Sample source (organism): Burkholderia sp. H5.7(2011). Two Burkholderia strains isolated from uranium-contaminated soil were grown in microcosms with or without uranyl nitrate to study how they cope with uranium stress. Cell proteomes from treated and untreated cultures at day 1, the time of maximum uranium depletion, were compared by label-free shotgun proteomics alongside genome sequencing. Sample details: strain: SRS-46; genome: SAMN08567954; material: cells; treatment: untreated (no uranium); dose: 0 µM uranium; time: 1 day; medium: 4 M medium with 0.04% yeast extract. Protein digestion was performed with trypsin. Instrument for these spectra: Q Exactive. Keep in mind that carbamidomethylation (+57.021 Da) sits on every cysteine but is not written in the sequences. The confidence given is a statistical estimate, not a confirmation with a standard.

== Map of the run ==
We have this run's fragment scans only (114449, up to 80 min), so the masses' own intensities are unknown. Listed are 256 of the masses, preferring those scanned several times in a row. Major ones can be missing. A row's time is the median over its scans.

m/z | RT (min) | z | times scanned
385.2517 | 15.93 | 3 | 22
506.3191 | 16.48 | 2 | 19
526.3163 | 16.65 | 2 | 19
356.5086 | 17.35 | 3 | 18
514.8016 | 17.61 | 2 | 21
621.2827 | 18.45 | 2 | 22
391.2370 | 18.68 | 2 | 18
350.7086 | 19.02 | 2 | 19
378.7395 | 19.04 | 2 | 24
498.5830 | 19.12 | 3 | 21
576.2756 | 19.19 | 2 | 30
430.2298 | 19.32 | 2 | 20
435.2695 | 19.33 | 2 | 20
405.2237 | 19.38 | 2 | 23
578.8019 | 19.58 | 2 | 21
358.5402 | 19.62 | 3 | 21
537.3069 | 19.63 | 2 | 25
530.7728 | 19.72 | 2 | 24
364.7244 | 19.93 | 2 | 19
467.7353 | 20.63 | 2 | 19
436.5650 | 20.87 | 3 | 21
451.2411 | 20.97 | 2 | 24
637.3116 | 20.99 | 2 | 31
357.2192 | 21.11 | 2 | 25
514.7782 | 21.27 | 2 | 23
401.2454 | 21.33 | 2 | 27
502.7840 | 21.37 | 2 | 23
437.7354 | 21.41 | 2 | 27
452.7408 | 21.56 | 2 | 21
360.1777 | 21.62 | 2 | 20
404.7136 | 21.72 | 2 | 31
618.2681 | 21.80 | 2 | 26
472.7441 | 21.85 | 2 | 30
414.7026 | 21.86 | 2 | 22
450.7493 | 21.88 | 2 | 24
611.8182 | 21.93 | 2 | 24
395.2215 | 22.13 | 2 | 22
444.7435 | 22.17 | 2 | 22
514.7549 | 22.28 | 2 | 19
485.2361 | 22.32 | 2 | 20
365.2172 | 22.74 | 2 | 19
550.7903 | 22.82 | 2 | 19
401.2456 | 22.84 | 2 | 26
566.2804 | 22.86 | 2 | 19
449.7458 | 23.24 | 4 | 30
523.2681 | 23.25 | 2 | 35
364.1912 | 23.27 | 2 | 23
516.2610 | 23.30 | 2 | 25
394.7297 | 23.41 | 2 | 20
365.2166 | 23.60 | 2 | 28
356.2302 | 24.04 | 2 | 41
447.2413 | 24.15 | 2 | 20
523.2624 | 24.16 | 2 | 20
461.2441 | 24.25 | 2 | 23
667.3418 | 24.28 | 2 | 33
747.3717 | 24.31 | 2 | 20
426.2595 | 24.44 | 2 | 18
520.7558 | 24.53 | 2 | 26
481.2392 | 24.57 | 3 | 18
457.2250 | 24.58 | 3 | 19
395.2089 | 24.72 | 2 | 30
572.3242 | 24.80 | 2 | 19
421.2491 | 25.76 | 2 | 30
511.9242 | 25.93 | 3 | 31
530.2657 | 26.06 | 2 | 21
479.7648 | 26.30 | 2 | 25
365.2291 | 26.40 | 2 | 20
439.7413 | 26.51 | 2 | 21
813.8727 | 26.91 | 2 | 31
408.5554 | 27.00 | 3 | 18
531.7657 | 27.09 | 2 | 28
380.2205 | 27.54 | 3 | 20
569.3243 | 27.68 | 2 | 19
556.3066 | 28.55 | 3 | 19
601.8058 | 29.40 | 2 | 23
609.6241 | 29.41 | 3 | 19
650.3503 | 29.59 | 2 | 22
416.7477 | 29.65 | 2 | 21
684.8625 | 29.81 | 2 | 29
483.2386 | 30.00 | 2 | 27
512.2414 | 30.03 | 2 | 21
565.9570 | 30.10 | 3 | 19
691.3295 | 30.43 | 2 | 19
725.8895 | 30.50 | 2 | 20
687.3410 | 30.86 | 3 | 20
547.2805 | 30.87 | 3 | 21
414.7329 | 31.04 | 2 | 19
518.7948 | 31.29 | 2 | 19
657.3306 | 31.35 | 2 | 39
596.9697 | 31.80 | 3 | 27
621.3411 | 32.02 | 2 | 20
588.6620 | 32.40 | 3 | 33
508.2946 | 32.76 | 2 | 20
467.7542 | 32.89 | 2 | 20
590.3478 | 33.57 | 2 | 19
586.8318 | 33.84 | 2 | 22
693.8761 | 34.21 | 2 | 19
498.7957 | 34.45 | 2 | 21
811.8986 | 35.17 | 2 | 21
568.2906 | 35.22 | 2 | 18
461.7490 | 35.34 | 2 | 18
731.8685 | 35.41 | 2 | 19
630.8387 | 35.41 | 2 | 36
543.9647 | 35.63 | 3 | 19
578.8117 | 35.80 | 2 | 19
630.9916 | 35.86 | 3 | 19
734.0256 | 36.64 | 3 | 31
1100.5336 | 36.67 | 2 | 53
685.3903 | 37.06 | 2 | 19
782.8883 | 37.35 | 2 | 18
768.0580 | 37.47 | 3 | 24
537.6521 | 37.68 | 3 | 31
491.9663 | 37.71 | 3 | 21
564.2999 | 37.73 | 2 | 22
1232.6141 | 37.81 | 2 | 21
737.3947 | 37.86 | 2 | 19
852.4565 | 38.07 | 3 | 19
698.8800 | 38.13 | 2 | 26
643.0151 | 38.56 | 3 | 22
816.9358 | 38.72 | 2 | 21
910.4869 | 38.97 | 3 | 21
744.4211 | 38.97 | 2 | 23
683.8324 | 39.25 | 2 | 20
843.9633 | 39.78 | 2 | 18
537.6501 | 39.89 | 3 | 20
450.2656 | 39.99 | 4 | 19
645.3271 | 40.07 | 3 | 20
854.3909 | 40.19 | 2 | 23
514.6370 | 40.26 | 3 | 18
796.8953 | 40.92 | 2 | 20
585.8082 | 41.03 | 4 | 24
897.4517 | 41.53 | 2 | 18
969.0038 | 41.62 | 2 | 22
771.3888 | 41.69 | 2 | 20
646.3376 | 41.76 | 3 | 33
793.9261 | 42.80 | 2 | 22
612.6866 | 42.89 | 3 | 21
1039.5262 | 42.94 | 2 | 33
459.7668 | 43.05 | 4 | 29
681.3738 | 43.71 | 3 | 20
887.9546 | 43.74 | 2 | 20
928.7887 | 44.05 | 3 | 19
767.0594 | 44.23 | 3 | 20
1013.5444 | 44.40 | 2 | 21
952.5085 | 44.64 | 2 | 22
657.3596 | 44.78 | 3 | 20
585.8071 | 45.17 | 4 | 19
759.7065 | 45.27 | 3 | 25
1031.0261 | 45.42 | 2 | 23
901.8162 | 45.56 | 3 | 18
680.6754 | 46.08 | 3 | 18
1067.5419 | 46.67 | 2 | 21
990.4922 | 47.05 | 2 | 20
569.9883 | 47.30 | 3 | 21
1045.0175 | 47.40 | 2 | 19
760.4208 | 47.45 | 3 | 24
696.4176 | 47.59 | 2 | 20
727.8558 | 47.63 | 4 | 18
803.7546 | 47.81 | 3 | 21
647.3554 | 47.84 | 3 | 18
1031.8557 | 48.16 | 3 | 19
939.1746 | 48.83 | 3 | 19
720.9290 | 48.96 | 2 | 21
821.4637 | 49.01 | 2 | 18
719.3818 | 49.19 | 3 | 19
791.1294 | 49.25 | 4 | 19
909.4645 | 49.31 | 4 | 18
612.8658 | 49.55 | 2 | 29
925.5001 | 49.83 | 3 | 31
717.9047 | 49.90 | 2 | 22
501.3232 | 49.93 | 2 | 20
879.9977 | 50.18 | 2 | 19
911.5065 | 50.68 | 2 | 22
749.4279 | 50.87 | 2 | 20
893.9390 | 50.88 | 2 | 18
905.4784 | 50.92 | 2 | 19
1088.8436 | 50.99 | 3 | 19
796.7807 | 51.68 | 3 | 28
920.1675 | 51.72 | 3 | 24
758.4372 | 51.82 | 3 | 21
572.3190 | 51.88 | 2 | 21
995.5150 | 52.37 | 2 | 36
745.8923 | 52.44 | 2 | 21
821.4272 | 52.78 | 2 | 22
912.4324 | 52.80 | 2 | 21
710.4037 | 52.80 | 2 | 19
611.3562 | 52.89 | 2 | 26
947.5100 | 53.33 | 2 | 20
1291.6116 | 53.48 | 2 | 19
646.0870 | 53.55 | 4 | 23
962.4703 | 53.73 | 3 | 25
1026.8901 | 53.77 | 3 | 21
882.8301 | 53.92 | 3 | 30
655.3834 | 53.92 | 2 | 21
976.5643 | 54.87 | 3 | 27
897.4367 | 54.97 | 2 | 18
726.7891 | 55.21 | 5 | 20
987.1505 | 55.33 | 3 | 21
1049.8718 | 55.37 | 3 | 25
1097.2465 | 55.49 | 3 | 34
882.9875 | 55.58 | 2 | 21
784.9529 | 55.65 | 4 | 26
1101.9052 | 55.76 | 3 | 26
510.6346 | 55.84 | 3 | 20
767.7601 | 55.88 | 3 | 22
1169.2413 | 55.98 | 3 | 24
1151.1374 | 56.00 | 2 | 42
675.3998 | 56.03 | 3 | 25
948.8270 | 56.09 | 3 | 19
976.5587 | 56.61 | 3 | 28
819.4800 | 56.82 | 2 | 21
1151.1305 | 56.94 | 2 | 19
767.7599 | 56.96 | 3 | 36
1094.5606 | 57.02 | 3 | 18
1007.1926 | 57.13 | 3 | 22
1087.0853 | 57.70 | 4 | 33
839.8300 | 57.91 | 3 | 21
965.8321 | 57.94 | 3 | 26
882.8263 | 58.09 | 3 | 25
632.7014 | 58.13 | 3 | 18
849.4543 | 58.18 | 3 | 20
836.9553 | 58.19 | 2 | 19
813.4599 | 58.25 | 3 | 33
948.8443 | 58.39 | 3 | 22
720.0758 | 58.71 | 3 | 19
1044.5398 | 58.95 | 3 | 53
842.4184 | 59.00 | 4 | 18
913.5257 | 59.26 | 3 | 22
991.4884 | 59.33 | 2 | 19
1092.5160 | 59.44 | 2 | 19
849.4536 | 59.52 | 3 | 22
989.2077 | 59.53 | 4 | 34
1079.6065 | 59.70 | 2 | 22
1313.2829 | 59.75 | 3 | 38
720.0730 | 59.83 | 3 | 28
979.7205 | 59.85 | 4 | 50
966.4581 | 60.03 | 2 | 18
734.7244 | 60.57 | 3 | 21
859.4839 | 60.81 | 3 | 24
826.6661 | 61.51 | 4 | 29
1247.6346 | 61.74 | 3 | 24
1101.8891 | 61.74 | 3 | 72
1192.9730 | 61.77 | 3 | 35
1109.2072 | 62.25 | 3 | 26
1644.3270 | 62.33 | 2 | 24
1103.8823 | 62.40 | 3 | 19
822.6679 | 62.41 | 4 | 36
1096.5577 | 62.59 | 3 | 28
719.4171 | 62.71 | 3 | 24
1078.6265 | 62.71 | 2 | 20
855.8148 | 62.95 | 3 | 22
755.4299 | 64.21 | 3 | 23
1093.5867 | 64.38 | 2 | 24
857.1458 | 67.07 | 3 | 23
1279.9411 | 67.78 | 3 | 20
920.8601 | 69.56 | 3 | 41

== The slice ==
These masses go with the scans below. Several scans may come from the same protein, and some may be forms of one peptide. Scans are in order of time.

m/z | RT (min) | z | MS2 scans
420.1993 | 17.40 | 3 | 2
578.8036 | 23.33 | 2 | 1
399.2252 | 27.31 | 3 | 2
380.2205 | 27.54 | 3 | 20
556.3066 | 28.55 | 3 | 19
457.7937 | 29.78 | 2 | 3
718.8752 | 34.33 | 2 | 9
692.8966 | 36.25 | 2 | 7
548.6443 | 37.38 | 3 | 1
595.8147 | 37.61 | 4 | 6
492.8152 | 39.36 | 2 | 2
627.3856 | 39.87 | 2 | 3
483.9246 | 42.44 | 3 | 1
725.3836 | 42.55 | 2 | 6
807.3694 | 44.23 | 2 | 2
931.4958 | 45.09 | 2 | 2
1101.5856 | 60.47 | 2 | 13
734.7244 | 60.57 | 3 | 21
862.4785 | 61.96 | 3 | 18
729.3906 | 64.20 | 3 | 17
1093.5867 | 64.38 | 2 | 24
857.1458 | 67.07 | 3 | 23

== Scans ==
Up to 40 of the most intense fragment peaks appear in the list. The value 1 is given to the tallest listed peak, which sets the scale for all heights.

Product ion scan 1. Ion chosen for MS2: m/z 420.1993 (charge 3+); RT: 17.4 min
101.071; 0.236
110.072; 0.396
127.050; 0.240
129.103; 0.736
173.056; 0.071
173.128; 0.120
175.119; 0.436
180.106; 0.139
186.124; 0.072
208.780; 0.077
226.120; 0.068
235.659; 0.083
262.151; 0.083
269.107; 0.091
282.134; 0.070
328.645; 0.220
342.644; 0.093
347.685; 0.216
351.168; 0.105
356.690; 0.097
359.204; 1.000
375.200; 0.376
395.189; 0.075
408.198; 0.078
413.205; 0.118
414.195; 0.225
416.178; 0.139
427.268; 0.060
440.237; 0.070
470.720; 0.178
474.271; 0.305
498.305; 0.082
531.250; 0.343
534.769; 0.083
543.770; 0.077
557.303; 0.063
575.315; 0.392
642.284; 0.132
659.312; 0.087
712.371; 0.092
Peak labels:
- y1, 175.119
- y3, 375.200
- y4, 474.271
- y5, 575.315
- y6, 712.371
- y6(2+), 356.690
- y9(2+), 543.770
- b2, 173.056
- b4, 416.178
- b6(2+), 342.644
- y5-18, 557.303
- y6-18(2+), 347.685
- y7-18(2+), 413.205
- y8-18(2+), 470.720
- y9-18(2+), 534.769
- prec-18(3+), 414.195
- int(MH), 269.107
- immonium H, 110.072
Putative IDs: {"GDKDMHTVAER": "confident, 99%"}

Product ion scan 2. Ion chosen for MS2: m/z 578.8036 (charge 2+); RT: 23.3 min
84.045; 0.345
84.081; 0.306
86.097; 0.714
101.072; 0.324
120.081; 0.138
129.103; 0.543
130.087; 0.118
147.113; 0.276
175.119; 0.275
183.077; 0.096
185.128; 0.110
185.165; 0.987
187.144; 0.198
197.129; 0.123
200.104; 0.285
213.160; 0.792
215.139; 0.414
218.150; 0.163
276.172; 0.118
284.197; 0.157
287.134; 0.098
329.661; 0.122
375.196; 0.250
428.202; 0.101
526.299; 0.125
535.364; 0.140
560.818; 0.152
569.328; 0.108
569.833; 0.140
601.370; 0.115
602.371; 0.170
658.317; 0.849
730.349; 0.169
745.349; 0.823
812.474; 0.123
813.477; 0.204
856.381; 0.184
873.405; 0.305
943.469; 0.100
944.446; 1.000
Peak labels:
- y1, 175.119
- y3, 375.196
- y6, 658.317
- y6(2+), 329.661
- y7, 745.349
- y8, 873.405
- y9, 944.446
- b2, 213.160
- b3, 284.197
- y2-17, 287.134
- y8-17, 856.381
- y8-18(2+), 428.202
- a2, 185.165
- int(LA), 185.128
- int(AQ), 200.104
- immonium E-18, 84.045
- immonium L/I, 86.097
- immonium Q, 101.072
Putative IDs: {"VLAQSPADAER": "confident, 99%"}

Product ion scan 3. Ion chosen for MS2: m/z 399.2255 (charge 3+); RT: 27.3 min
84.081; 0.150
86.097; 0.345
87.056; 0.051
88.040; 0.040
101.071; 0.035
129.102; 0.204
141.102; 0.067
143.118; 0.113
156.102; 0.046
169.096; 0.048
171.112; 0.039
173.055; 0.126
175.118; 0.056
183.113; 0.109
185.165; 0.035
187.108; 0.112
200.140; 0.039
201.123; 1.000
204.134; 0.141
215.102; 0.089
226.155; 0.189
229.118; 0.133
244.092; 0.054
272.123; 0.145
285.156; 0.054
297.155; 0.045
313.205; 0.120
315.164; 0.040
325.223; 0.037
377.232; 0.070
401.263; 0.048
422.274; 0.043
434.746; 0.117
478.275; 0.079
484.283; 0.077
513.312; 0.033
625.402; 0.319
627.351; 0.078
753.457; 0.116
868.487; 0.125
Peak labels: none made
Putative IDs: no peptide assigned

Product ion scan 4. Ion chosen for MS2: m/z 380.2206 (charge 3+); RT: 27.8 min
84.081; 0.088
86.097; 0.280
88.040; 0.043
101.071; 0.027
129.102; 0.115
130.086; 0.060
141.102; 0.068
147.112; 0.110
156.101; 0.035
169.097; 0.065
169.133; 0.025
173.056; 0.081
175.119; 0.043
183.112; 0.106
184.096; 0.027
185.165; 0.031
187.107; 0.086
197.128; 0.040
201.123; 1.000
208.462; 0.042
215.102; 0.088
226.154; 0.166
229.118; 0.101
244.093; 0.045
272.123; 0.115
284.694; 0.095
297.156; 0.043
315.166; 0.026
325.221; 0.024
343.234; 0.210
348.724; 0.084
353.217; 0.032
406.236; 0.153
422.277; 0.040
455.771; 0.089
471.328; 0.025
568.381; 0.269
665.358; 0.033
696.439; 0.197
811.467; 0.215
Peak labels:
- y1, 147.112
- y3, 343.234
- y4, 471.328
- y5, 568.381
- y5(2+), 284.694
- y7, 696.439
- y7(2+), 348.724
- y8, 811.467
- y8(2+), 406.236
- y9(2+), 455.771
- b2, 229.118
- y1-18, 129.102
- y1-17, 130.086
- y3-18, 325.221
- a1, 88.040
- a2, 201.123
- int(AP-28), 141.102
- int(AP), 169.097
- int(PV-28), 169.133
- int(DG), 173.056
- int(VD-28), 187.107
- int(PV), 197.128
- int(VD), 215.102
- int(PK), 226.154
- int(DGA), 244.093
- int(VDG), 272.123
- int(PKPV), 422.277
- immonium K-17, 84.081
- immonium L/I, 86.097
Putative IDs: {"DLVDGAPKPVK": "confident, 99%"}

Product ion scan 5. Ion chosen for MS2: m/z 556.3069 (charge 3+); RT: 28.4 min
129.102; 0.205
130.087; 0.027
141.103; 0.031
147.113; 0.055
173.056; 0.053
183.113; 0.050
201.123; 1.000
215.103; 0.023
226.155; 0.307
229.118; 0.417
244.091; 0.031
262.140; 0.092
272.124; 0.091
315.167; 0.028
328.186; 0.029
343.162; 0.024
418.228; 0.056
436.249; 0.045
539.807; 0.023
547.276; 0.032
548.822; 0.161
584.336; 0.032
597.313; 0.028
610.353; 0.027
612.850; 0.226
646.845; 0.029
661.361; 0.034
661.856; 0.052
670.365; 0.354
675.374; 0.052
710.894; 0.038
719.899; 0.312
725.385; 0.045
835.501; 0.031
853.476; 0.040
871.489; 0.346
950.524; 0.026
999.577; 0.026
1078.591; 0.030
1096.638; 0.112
Compared with scan 4, the neutral mass is about 528.26 Da heavier. Recurring here: that scan's b2 and y1. Moved by the same mass, divided by the ion's charge: that scan's y3 to 871.489 (y8 here), y4 to 999.577 (y9 here), y5 to 1096.638 (y10 here), y5(2+) to 548.822 (y10(2+) here), y7(2+) to 612.850 (y12(2+) here).
Peak labels:
- y1, 147.113
- y2, 262.140
- y4, 418.228
- y5, 547.276
- y6, 675.374
- y8, 871.489
- y8(2+), 436.249
- y9, 999.577
- y10, 1096.638
- y10(2+), 548.822
- y11(2+), 584.336
- y12(2+), 612.850
- y13(2+), 670.365
- y14(2+), 719.899
- b2, 229.118
- b3, 328.186
- y1-18, 129.102
- y1-17, 130.087
- y8-18, 853.476
- y13-18(2+), 661.361
- y13-17(2+), 661.856
- y14-18(2+), 710.894
- a2, 201.123
- int(DG), 173.056
- int(VD), 215.103
- int(PK), 226.155
- int(DGA), 244.091
- int(VDG), 272.124
- int(KEG), 315.167
- int(VDGA), 343.162
- int(PVKEGV), 610.353
Putative IDs: {"DLVDGAPKPVKEGVDK": "confident, 99%"}

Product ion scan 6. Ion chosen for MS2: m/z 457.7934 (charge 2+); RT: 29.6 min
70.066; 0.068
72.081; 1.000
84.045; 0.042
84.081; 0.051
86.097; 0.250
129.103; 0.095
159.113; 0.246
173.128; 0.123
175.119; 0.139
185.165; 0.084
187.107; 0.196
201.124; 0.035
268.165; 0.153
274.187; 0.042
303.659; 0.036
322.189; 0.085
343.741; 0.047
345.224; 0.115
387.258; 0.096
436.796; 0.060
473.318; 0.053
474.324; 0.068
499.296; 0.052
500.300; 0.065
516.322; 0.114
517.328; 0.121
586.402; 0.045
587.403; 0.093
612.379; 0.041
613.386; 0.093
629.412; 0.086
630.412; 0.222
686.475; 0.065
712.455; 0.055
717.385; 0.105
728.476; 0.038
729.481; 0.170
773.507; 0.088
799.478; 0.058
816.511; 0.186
Peak labels:
- y1, 175.119
- y2, 274.187
- y3, 345.224
- y4, 516.322
- y5, 629.412
- y6, 728.476
- b2, 187.107
- y4-17, 499.296
- y5-17, 612.379
- b3-18, 268.165
- a2, 159.113
- immonium V, 72.081
- immonium L/I, 86.097
Putative IDs: {"VSVIK[Carbamyl]AVR": "fairly confident, 90%"}

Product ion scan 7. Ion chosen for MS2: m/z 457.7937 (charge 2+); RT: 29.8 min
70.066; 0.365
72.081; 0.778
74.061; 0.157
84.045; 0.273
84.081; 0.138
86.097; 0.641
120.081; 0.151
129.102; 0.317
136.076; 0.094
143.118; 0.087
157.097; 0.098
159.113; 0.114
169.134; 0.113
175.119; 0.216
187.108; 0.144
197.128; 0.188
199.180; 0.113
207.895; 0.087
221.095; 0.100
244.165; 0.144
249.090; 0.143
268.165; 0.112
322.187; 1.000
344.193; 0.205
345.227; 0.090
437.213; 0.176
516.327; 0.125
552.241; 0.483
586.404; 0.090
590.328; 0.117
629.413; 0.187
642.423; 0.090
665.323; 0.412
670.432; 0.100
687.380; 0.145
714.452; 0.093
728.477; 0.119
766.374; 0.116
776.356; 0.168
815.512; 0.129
The same precursor as scan 6 and at about the same time. Recurring here: scan 6's b2, y1, y3, y4, y5 and y6.
Peak labels:
- y1, 175.119
- y3, 345.227
- y4, 516.327
- y5, 629.413
- y6, 728.477
- y7, 815.512
- b2, 187.108
- b3-18, 268.165
- a2, 159.113
- immonium V, 72.081
- immonium L/I, 86.097
Putative IDs: {"VSVIK[Carbamyl]AVR": "fairly confident, 90%"}

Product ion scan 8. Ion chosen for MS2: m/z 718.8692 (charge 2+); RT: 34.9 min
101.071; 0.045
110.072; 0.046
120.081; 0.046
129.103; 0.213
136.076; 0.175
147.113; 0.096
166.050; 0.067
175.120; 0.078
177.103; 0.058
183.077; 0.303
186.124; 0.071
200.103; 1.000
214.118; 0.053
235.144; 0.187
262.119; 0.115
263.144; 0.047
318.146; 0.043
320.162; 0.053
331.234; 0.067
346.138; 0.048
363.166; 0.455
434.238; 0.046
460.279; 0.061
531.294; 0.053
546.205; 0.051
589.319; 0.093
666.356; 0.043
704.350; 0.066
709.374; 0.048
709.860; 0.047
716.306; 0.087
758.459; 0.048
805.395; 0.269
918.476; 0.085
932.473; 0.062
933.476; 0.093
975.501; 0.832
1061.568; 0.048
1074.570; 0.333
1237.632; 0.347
Peak labels:
- y1, 147.113
- y3, 331.234
- y4, 460.279
- y5, 589.319
- y6, 704.350
- y7, 805.395
- y8, 918.476
- y9, 975.501
- y10, 1074.570
- y11, 1237.632
- b2, 200.103
- b3, 363.166
- y1-18, 129.103
- b2-17, 183.077
- b3-17, 346.138
- prec-18(2+), 709.860
- int(YVG), 320.162
- immonium Q, 101.071
- immonium Y, 136.076
Putative IDs: {"AQYVGITDEEALK": "confident, 99%"}

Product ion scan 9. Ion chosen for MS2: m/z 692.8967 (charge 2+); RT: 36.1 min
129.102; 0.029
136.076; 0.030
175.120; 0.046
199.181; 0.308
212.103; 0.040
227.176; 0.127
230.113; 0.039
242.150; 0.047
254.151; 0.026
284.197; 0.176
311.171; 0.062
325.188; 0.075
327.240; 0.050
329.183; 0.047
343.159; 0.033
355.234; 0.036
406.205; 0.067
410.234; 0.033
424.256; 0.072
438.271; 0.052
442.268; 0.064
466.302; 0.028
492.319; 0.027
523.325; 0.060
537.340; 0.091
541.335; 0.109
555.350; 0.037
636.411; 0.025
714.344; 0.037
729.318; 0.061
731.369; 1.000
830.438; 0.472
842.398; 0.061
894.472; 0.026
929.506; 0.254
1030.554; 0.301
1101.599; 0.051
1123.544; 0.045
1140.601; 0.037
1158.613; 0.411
Peak labels:
- y1, 175.120
- y4, 406.205
- y7, 731.369
- y8, 830.438
- y9, 929.506
- y10, 1030.554
- y11, 1101.599
- y12, 1158.613
- b2, 227.176
- b3, 284.197
- b4, 355.234
- b6, 555.350
- y7-17, 714.344
- y12-18, 1140.601
- b5-18, 438.271
- b6-18, 537.340
- b7-18, 636.411
- a2, 199.181
- a4, 327.240
- int(GAT-18), 212.103
- int(GAT), 230.113
- int(LGA), 242.150
- int(GATV), 329.183
Putative IDs: {"LLGATVVPVESGSR": "confident, 99%"}
Probable second peptide in the scan: DAEREQILNDYLERGEK [z=3] - b6 729.318, b7 842.398, y7 894.472, y9 1123.544

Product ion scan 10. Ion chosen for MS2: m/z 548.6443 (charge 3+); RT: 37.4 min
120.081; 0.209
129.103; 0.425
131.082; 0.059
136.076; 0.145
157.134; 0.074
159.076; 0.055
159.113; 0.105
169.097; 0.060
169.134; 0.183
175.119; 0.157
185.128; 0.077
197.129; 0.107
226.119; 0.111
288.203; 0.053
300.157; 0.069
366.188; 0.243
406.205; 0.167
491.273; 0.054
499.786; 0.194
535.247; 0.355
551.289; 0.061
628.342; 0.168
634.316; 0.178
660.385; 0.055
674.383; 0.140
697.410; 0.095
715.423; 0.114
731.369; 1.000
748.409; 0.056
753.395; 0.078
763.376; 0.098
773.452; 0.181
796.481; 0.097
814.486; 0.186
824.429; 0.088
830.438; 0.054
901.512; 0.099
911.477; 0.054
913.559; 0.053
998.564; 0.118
Compared with scan 9, this peptide measures about 259.13 Da heavier. Recurring here: scan 9's y1, y4, y7 and y8. Shifted by that mass: scan 9's b6 to 814.486 (b8 here).
Peak labels:
- y1, 175.119
- y4, 406.205
- y5, 535.247
- y6, 634.316
- y7, 731.369
- y7(2+), 366.188
- y8, 830.438
- b7, 715.423
- b8, 814.486
- b9, 913.559
- b7-18, 697.410
- b8-18, 796.481
- int(VP-28), 169.134
- int(VP), 197.129
Putative IDs: {"MKLLGATVVPVESGSR": "confident, 98%"}

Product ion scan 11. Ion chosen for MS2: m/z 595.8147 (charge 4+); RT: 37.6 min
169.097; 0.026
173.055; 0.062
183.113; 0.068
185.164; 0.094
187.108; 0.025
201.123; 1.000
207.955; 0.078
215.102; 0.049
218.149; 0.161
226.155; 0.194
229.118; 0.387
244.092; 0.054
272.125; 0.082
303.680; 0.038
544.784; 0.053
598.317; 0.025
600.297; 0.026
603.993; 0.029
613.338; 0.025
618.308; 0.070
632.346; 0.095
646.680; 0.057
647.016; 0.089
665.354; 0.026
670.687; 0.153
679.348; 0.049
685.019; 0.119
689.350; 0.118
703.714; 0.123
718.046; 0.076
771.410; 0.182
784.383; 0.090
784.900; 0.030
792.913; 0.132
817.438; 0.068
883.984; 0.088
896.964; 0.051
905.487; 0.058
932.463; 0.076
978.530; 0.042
Peak labels:
- y2, 218.149
- y6, 618.308
- y7, 689.350
- y8, 817.438
- y9, 932.463
- y11(2+), 544.784
- y15(2+), 771.410
- y17(2+), 905.487
- y17(3+), 603.993
- y19(3+), 646.680
- y20(3+), 685.019
- y21(3+), 718.046
- b2, 229.118
- y6-18, 600.297
- a2, 201.123
- int(AP), 169.097
- int(DG), 173.055
- int(VD-28), 187.108
- int(VD), 215.102
- int(DGA), 244.092
- int(VDG), 272.125
- y19(3+) isotope, 647.016
Putative IDs: {"DLVDGAPK[Carbamyl]PVKEGVDKAAAEEAK": "tentative, 45%", "DLVDGAPKPVK[Carbamyl]EGVDKAAAEEAK": "doubtful, 35%"}
The doubt is over which residue is modified.

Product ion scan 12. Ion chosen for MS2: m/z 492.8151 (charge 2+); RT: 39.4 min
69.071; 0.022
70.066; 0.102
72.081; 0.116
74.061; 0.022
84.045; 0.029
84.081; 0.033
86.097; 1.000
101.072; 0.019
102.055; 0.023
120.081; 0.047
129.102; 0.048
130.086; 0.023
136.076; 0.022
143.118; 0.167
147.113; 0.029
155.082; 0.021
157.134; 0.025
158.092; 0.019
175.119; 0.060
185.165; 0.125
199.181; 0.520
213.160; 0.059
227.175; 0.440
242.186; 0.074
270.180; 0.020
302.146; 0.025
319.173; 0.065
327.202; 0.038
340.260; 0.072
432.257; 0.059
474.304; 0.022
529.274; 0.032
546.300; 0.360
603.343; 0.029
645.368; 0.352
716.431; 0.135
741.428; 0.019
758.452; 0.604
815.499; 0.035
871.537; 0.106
Peak labels:
- y1, 175.119
- y3, 319.173
- y4, 432.257
- y5, 546.300
- y6, 645.368
- y7, 758.452
- y8, 871.537
- b2, 227.175
- b3, 340.260
- y1-17, 158.092
- y3-17, 302.146
- y5-17, 529.274
- y7-17, 741.428
- a2, 199.181
- int(LV-28), 185.165
- int(LV), 213.160
- int(LVN), 327.202
- immonium V, 72.081
- immonium L/I, 86.097
Putative IDs: {"ILLVNLSGR": "confident, 99%"}

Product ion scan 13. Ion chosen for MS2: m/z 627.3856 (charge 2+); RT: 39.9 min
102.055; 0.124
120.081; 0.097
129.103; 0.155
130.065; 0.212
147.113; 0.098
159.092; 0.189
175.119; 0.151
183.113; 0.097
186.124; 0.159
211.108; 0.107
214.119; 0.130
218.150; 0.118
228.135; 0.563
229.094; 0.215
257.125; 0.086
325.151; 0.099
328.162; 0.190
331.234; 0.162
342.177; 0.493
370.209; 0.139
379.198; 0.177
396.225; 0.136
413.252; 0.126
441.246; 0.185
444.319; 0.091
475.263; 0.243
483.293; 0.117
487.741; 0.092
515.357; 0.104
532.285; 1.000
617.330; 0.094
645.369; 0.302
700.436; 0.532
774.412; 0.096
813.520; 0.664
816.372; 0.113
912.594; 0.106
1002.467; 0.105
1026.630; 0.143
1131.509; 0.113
Peak labels:
- y1, 147.113
- y2, 218.150
- y3, 331.234
- y4, 444.319
- y5, 515.357
- y7, 700.436
- y8, 813.520
- y9, 912.594
- y10, 1026.630
- b2, 228.135
- b3, 342.177
- b4, 441.246
- y1-18, 129.103
- b2-17, 211.108
- b3-17, 325.151
- a4, 413.252
- int(NV-28), 186.124
- int(NV), 214.119
- int(NN), 229.094
- int(GQA), 257.125
- int(NNV), 328.162
- int(IGQA), 370.209
Putative IDs: {"INNVIGQALLAK": "confident, 99%"}

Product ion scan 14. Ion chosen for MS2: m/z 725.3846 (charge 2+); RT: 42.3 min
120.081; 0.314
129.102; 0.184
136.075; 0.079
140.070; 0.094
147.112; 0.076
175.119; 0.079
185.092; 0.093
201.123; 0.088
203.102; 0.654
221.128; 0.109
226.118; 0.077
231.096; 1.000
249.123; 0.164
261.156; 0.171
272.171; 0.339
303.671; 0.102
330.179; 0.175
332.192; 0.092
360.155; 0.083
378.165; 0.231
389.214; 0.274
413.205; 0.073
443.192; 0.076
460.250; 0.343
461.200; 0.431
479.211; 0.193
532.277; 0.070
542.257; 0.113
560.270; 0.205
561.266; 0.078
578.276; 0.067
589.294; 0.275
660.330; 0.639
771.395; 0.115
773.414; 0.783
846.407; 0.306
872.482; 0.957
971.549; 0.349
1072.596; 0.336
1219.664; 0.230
Peak labels:
- y1, 147.112
- y2, 261.156
- y3, 332.192
- y4, 389.214
- y5, 460.250
- y6, 589.294
- y7, 660.330
- y8, 773.414
- y9, 872.482
- y10, 971.549
- y11, 1072.596
- y12, 1219.664
- b2, 231.096
- b3, 378.165
- b4, 479.211
- b5, 578.276
- y1-18, 129.102
- b3-18, 360.155
- b4-18, 461.200
- b5-18, 560.270
- a2, 203.102
- int(TV), 201.123
- int(FT-28), 221.128
- int(FT), 249.123
- immonium F, 120.081
Putative IDs: {"TEFTVVLAEAGANK": "confident, 99%"}

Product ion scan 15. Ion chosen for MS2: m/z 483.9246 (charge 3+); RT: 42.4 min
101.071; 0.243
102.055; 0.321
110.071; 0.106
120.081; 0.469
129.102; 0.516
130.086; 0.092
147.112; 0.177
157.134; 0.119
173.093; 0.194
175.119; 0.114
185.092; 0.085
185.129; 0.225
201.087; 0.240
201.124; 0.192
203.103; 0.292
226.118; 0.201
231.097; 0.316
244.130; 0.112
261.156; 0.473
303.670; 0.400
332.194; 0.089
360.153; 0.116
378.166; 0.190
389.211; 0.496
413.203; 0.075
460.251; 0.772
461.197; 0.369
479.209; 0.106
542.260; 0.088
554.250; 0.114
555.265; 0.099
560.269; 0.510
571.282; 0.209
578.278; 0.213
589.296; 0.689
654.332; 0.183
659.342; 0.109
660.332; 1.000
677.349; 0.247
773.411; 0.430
The same neutral mass as scan 14, in a different charge state and at about the same time. Shared peaks include scan 14's y1, y2, y3, y4, y5, y6, y7 and y8.
Peak labels:
- y1, 147.112
- y2, 261.156
- y3, 332.194
- y4, 389.211
- y5, 460.251
- y6, 589.296
- y7, 660.332
- y8, 773.411
- b2, 231.097
- b3, 378.166
- b4, 479.209
- b5, 578.278
- b6, 677.349
- y1-18, 129.102
- y1-17, 130.086
- y2-17, 244.130
- y6-18, 571.282
- b3-18, 360.153
- b4-18, 461.197
- b5-18, 560.269
- b6-18, 659.342
- a2, 203.103
- int(LA-28), 157.134
- int(AE-28), 173.093
- int(LA), 185.129
- int(AE), 201.087
- int(TV), 201.124
- immonium E, 102.055
- immonium F, 120.081
Putative IDs: {"TEFTVVLAEAGANK": "confident, 99%"}

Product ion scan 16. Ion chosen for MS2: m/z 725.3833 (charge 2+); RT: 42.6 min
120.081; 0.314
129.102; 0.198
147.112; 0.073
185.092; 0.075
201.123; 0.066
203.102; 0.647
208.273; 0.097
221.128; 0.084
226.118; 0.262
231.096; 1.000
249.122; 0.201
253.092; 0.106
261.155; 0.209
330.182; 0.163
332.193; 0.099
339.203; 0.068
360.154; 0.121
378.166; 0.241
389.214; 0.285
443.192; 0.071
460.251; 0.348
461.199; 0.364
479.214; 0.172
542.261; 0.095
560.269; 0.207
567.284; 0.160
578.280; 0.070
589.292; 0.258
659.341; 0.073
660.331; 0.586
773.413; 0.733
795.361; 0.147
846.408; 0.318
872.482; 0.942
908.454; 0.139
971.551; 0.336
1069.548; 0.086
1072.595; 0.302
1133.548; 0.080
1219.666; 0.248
Same neutral mass as scan 15, at another charge and at about the same time. Recurring here: scan 15's y1, y2, y3, y4, y5, y6, y7 and y8.
Peak labels:
- y1, 147.112
- y2, 261.155
- y3, 332.193
- y4, 389.214
- y5, 460.251
- y6, 589.292
- y7, 660.331
- y8, 773.413
- y9, 872.482
- y10, 971.551
- y11, 1072.595
- y12, 1219.666
- b2, 231.096
- b3, 378.166
- b4, 479.214
- b5, 578.280
- y1-18, 129.102
- b3-18, 360.154
- b4-18, 461.199
- b5-18, 560.269
- b6-18, 659.341
- a2, 203.102
- int(TV), 201.123
- int(FT-28), 221.128
- int(FT), 249.122
- immonium F, 120.081
Putative IDs: {"TEFTVVLAEAGANK": "confident, 99%"}

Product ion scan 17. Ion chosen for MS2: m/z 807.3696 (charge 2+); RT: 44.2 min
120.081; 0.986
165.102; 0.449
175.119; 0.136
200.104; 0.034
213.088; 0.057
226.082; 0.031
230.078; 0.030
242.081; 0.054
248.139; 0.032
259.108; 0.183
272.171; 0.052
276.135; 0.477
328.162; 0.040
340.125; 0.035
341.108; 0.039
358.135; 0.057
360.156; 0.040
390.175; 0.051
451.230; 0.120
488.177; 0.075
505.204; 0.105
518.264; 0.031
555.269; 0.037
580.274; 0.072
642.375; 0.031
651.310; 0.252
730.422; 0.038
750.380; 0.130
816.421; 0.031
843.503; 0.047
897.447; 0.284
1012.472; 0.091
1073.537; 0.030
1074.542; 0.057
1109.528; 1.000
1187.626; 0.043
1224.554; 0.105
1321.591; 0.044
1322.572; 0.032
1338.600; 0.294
Peak labels:
- y1, 175.119
- y3, 451.230
- y4, 580.274
- y5, 651.310
- y6, 750.380
- y7, 897.447
- y8, 1012.472
- y9, 1109.528
- y9(2+), 555.269
- y10, 1224.554
- y11, 1338.600
- b2, 276.135
- b3, 390.175
- b4, 505.204
- b2-17, 259.108
- b4-17, 488.177
- a2, 248.139
- int(DP), 213.088
- int(ND), 230.078
- int(QND), 358.135
- int(PDF), 360.156
- immonium F, 120.081
Putative IDs: {"FQNDPDFVAEFER": "confident, 99%"}

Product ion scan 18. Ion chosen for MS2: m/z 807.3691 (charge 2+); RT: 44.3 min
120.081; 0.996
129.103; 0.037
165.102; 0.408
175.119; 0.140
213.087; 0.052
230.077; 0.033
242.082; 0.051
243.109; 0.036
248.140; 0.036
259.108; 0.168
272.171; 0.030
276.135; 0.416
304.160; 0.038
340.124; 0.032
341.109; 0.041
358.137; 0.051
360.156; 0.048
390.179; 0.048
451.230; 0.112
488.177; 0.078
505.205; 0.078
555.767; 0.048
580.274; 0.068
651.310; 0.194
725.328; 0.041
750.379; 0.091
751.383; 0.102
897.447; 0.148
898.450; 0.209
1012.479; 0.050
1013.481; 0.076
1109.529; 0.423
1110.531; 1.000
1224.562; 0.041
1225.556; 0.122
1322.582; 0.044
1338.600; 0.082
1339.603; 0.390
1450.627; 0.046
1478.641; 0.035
Same precursor as scan 17 and at about the same time. Shared peaks include that scan's y4, y5, y6, y7, y8, y9, y10 and y11.
Peak labels:
- y1, 175.119
- y2, 304.160
- y3, 451.230
- y4, 580.274
- y5, 651.310
- y6, 750.379
- y7, 897.447
- y8, 1012.479
- y9, 1109.529
- y10, 1224.562
- y11, 1338.600
- b2, 276.135
- b3, 390.179
- b4, 505.205
- b2-17, 259.108
- b4-17, 488.177
- a2, 248.140
- int(DP), 213.087
- int(ND), 230.077
- int(QN), 243.109
- int(QND), 358.137
- int(PDF), 360.156
- immonium F, 120.081
Putative IDs: {"FQNDPDFVAEFER": "confident, 99%"}

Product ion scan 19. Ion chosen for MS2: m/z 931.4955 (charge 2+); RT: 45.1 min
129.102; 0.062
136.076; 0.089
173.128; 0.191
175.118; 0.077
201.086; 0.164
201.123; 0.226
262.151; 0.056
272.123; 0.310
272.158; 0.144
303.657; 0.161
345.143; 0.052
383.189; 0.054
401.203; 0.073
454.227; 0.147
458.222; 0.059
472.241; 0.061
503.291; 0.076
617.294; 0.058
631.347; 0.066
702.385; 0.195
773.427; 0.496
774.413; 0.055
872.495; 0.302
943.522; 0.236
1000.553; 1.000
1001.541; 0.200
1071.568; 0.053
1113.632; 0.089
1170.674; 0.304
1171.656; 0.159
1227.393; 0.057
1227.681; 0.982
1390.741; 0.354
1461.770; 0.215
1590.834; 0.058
Peak labels:
- y1, 175.118
- y2, 262.151
- y5, 503.291
- y6, 631.347
- y7, 702.385
- y8, 773.427
- y9, 872.495
- y10, 943.522
- y11, 1000.553
- y12, 1113.632
- y13, 1170.674
- y14, 1227.681
- y15, 1390.741
- y16, 1461.770
- y17, 1590.834
- b2, 201.123
- b3, 272.158
- b4, 401.203
- b5, 472.241
- b4-18, 383.189
- b5-18, 454.227
- b6-18, 617.294
- a2, 173.128
- int(AE), 201.086
- int(AEA), 272.123
- immonium Y, 136.076
Putative IDs: {"TVAEAYGGLGAVAAQAGISR": "confident, 99%"}

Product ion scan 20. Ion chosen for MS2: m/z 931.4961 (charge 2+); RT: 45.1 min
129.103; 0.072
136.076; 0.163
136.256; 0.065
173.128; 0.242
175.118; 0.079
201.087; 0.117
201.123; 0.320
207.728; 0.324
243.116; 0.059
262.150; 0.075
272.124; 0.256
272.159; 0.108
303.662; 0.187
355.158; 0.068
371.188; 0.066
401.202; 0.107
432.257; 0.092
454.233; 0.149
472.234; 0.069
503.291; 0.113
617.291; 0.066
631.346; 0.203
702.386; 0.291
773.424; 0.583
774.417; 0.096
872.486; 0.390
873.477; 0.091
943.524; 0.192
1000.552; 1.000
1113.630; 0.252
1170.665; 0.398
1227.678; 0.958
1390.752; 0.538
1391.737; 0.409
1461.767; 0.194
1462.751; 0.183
Same precursor as scan 19 and at about the same time. Shared peaks include scan 19's y9, y10, y11, y12, y13, y14, y15 and y16.
Peak labels:
- y1, 175.118
- y2, 262.150
- y4, 432.257
- y5, 503.291
- y6, 631.346
- y7, 702.386
- y8, 773.424
- y9, 872.486
- y10, 943.524
- y11, 1000.552
- y12, 1113.630
- y13, 1170.665
- y14, 1227.678
- y15, 1390.752
- y16, 1461.767
- b2, 201.123
- b3, 272.159
- b4, 401.202
- b5, 472.234
- b5-18, 454.233
- b6-18, 617.291
- a2, 173.128
- int(AE), 201.087
- int(AEA), 272.124
- int(VAEA), 371.188
- immonium Y, 136.076
Putative IDs: {"TVAEAYGGLGAVAAQAGISR": "confident, 99%"}

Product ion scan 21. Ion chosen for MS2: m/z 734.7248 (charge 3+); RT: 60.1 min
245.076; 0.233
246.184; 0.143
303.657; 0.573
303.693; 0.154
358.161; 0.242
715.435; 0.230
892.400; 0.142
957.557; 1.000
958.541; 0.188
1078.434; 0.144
Peak labels:
- y2, 246.184
- y6, 715.435
- y8, 957.557
- b2, 245.076
- b3, 358.161
Putative IDs: {"EDILAAVEGM[Oxidation]TVLELNELVK": "fairly confident, 90%"}

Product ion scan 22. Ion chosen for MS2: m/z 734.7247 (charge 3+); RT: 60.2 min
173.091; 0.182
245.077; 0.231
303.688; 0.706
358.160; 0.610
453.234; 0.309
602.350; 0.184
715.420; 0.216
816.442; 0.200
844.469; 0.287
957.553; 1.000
The same precursor as scan 21 and at about the same time. The peaks in common include that scan's b2, b3 and y8.
Peak labels:
- y5, 602.350
- y7, 844.469
- y8, 957.553
- b2, 245.077
- b3, 358.160
- b4-18, 453.234
Putative IDs: {"EDILAAVEGM[Oxidation]TVLELNELVK": "fairly confident, 90%"}

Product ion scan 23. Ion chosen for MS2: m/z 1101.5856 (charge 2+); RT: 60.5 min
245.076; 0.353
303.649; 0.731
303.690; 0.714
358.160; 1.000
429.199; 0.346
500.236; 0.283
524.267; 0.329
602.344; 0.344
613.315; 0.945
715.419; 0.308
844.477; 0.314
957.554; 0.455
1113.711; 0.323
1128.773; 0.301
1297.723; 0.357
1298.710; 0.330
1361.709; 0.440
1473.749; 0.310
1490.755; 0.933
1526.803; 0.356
Same neutral mass as scan 21, at another charge and at about the same time. Recurring here: that scan's b2, b3, y6 and y8.
Peak labels:
- y5, 602.344
- y6, 715.419
- y7, 844.477
- y8, 957.554
- y12, 1361.709
- y13, 1490.755
- b2, 245.076
- b3, 358.160
- b6, 613.315
- y12-64, 1297.723
- y13-17, 1473.749
- b5-18, 524.267
Putative IDs: {"EDILAAVEGM[Oxidation]TVLELNELVK": "fairly confident, 90%"}

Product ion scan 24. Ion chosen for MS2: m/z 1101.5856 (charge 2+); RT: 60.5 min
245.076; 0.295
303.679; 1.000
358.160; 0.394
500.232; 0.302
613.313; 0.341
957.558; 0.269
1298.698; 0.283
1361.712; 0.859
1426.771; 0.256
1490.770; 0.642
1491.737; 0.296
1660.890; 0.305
Same precursor as scan 23 and at about the same time. The peaks in common include scan 23's b2, b3, b6, y8 and y13.
Peak labels:
- y8, 957.558
- y13, 1490.770
- y15, 1660.890
- b2, 245.076
- b3, 358.160
- b6, 613.313
- y13-64, 1426.771
Putative IDs: {"EDILAAVEGM[Oxidation]TVLELNELVK": "fairly confident, 90%"}

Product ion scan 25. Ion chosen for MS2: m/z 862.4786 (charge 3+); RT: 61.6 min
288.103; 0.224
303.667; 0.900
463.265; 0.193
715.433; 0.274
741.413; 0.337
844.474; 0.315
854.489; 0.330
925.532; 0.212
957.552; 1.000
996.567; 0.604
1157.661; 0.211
Against scan 23, this peptide measures about 383.26 Da heavier. The peaks in common include that scan's y6, y7 and y8. Shifted by that mass: scan 23's b3 to 741.413 (b7 here), b6 to 996.567 (b10 here).
Peak labels:
- y6, 715.433
- y7, 844.474
- y8, 957.552
- y10, 1157.661
- b7, 741.413
- b8, 854.489
- b9, 925.532
- b9(2+), 463.265
- b10, 996.567
Putative IDs: {"AIAKEDILAAVEGM[Oxidation]TVLELNELVK": "fairly confident, 90%"}

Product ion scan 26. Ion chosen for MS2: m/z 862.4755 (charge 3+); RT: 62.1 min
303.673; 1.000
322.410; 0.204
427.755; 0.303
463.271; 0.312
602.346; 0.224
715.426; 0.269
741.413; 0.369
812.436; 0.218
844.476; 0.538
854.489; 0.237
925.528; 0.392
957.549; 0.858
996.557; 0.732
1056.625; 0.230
Same precursor as scan 25. Shared peaks include that scan's b7, b8, b9, b9(2+), b10, y6, y7 and y8.
Peak labels:
- y5, 602.346
- y6, 715.426
- y7, 844.476
- y8, 957.549
- y9, 1056.625
- b7, 741.413
- b8, 854.489
- b8(2+), 427.755
- b9, 925.528
- b9(2+), 463.271
- b10, 996.557
Putative IDs: {"AIAKEDILAAVEGM[Oxidation]TVLELNELVK": "fairly confident, 90%"}

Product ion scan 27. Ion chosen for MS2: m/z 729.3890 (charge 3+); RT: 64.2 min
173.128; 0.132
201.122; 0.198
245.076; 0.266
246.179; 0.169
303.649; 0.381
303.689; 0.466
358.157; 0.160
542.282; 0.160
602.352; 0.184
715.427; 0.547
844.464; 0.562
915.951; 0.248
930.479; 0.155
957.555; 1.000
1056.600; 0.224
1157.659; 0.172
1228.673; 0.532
Relative to scan 22, the neutral mass is about 16.01 Da lighter. Shared peaks include scan 22's b2, b3, y5, y7 and y8.
Peak labels:
- y2, 246.179
- y5, 602.352
- y6, 715.427
- y7, 844.464
- y8, 957.555
- y9, 1056.600
- y10, 1157.659
- b2, 245.076
- b3, 358.157
- b5, 542.282
- int(TV-28), 173.128
- int(TV), 201.122
Putative IDs: {"EDILAAVEGMTVLELNELVK": "fairly confident, 90%"}

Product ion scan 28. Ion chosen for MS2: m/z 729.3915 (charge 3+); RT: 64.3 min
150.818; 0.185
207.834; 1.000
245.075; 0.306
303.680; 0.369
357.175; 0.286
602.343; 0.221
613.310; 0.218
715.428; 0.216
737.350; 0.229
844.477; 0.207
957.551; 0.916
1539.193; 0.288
The same precursor as scan 27 and at about the same time. Recurring here: scan 27's b2, y5, y6, y7 and y8.
Peak labels:
- y5, 602.343
- y6, 715.428
- y7, 844.477
- y8, 957.551
- b2, 245.075
- b6, 613.310
- int(ELN), 357.175
Putative IDs: {"EDILAAVEGMTVLELNELVK": "fairly confident, 90%"}

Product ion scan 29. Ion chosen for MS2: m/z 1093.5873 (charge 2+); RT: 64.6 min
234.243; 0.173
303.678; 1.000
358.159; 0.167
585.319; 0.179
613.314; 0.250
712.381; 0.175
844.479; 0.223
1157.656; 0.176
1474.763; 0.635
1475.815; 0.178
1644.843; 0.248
The same neutral mass as scan 27, at another charge and at about the same time. Shared peaks include that scan's b3, y7 and y10.
Peak labels:
- y7, 844.479
- y10, 1157.656
- y13, 1474.763
- y15, 1644.843
- b3, 358.159
- b6, 613.314
- b7, 712.381
- y5-17, 585.319
Putative IDs: {"EDILAAVEGMTVLELNELVK": "fairly confident, 90%"}

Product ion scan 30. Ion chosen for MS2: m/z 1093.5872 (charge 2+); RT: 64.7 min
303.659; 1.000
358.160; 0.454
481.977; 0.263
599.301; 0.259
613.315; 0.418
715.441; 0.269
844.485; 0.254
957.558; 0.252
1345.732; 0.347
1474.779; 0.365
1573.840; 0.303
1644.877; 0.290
Same precursor as scan 29 and at about the same time. The peaks in common include scan 29's b3, b6, y7, y13 and y15.
Peak labels:
- y6, 715.441
- y7, 844.485
- y8, 957.558
- y12, 1345.732
- y13, 1474.779
- y14, 1573.840
- y15, 1644.877
- b3, 358.160
- b6, 613.315
Putative IDs: {"EDILAAVEGMTVLELNELVK": "fairly confident, 90%"}

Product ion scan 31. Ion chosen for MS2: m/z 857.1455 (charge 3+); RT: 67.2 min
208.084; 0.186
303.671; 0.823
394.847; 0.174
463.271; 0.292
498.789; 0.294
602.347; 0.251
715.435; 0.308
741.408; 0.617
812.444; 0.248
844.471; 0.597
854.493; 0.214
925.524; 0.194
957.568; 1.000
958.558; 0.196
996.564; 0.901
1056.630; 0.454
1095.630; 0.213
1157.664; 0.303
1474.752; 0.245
Compared with scan 26, the neutral mass is about 15.99 Da lighter. Shared peaks include scan 26's b9, b9(2+), b10, y5, y6, y7, y8 and y9.
Peak labels:
- y5, 602.347
- y6, 715.435
- y7, 844.471
- y8, 957.568
- y9, 1056.630
- y10, 1157.664
- y13, 1474.752
- b7, 741.408
- b8, 854.493
- b9, 925.524
- b9(2+), 463.271
- b10, 996.564
- b10(2+), 498.789
- b11, 1095.630
Putative IDs: {"AIAKEDILAAVEGMTVLELNELVK": "fairly confident, 90%"}

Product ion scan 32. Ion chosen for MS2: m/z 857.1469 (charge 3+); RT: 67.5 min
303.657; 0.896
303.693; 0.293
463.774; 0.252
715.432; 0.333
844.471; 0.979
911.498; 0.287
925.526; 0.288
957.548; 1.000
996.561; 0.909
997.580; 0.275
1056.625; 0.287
The same precursor as scan 31 and at about the same time. Recurring here: scan 31's b9, b10, y6, y7, y8 and y9.
Peak labels:
- y6, 715.432
- y7, 844.471
- y8, 957.548
- y9, 1056.625
- b9, 925.526
- b10, 996.561
Putative IDs: {"AIAKEDILAAVEGMTVLELNELVK": "fairly confident, 90%"}

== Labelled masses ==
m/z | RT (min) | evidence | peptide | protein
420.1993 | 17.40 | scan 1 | GDKDMHTVAER | trpB
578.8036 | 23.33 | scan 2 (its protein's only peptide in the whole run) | VLAQSPADAER | 3-deoxy-D-manno-octulosonic acid transferase (A0A103ZCD1) (rests on one peptide)
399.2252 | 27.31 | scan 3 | unknown | -
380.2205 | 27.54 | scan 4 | DLVDGAPKPVK | rplL
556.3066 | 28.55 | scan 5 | DLVDGAPKPVKEGVDK | rplL
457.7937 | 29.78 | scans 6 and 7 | VSVIK[Carbamyl]AVR | rplL
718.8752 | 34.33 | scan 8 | AQYVGITDEEALK | trpB
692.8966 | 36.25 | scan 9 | LLGATVVPVESGSR | trpB
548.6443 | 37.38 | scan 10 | MKLLGATVVPVESGSR | trpB
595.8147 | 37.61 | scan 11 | DLVDGAPK[Carbamyl]PVKEGVDKAAAEEAK (only a guess) | rplL, if the peptide is right
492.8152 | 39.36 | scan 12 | ILLVNLSGR | trpB
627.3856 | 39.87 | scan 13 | INNVIGQALLAK | trpB
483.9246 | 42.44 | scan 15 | TEFTVVLAEAGANK | rplL
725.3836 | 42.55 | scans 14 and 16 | TEFTVVLAEAGANK | rplL
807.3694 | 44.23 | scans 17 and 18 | FQNDPDFVAEFER | trpB
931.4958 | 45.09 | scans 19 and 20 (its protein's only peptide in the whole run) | TVAEAYGGLGAVAAQAGISR | Transcriptional regulator (A0A107I4P1) (rests on one peptide)
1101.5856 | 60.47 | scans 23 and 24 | EDILAAVEGM[Oxidation]TVLELNELVK | rplL
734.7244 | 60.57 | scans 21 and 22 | EDILAAVEGM[Oxidation]TVLELNELVK | rplL
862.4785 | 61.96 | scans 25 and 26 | AIAKEDILAAVEGM[Oxidation]TVLELNELVK | rplL
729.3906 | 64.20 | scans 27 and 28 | EDILAAVEGMTVLELNELVK | rplL
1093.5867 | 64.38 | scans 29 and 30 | EDILAAVEGMTVLELNELVK | rplL
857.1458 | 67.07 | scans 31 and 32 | AIAKEDILAAVEGMTVLELNELVK | rplL

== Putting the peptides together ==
- Scans 1, 8, 9, 10, 12, 13, 17 and 18: 7 peptides of Tryptophan synthase beta chain (trpB, A0A104AKR6, Burkholderia cepacia). These scans cover residues 37-49, 91-102, 152-167, 325-337 and 373-392 of its 397 residues.
- Scans 4, 5, 6, 7, 14, 15, 16, 21, 22, 23, 24, 25, 26, 27, 28, 29, 30, 31 and 32: 6 peptides of Large ribosomal subunit protein bL12 (rplL, A0A104EZI5, Burkholderia ubonensis). These scans cover residues 2-25, 56-77 and 89-104 of its 124 residues. Scan 11 may belong here too.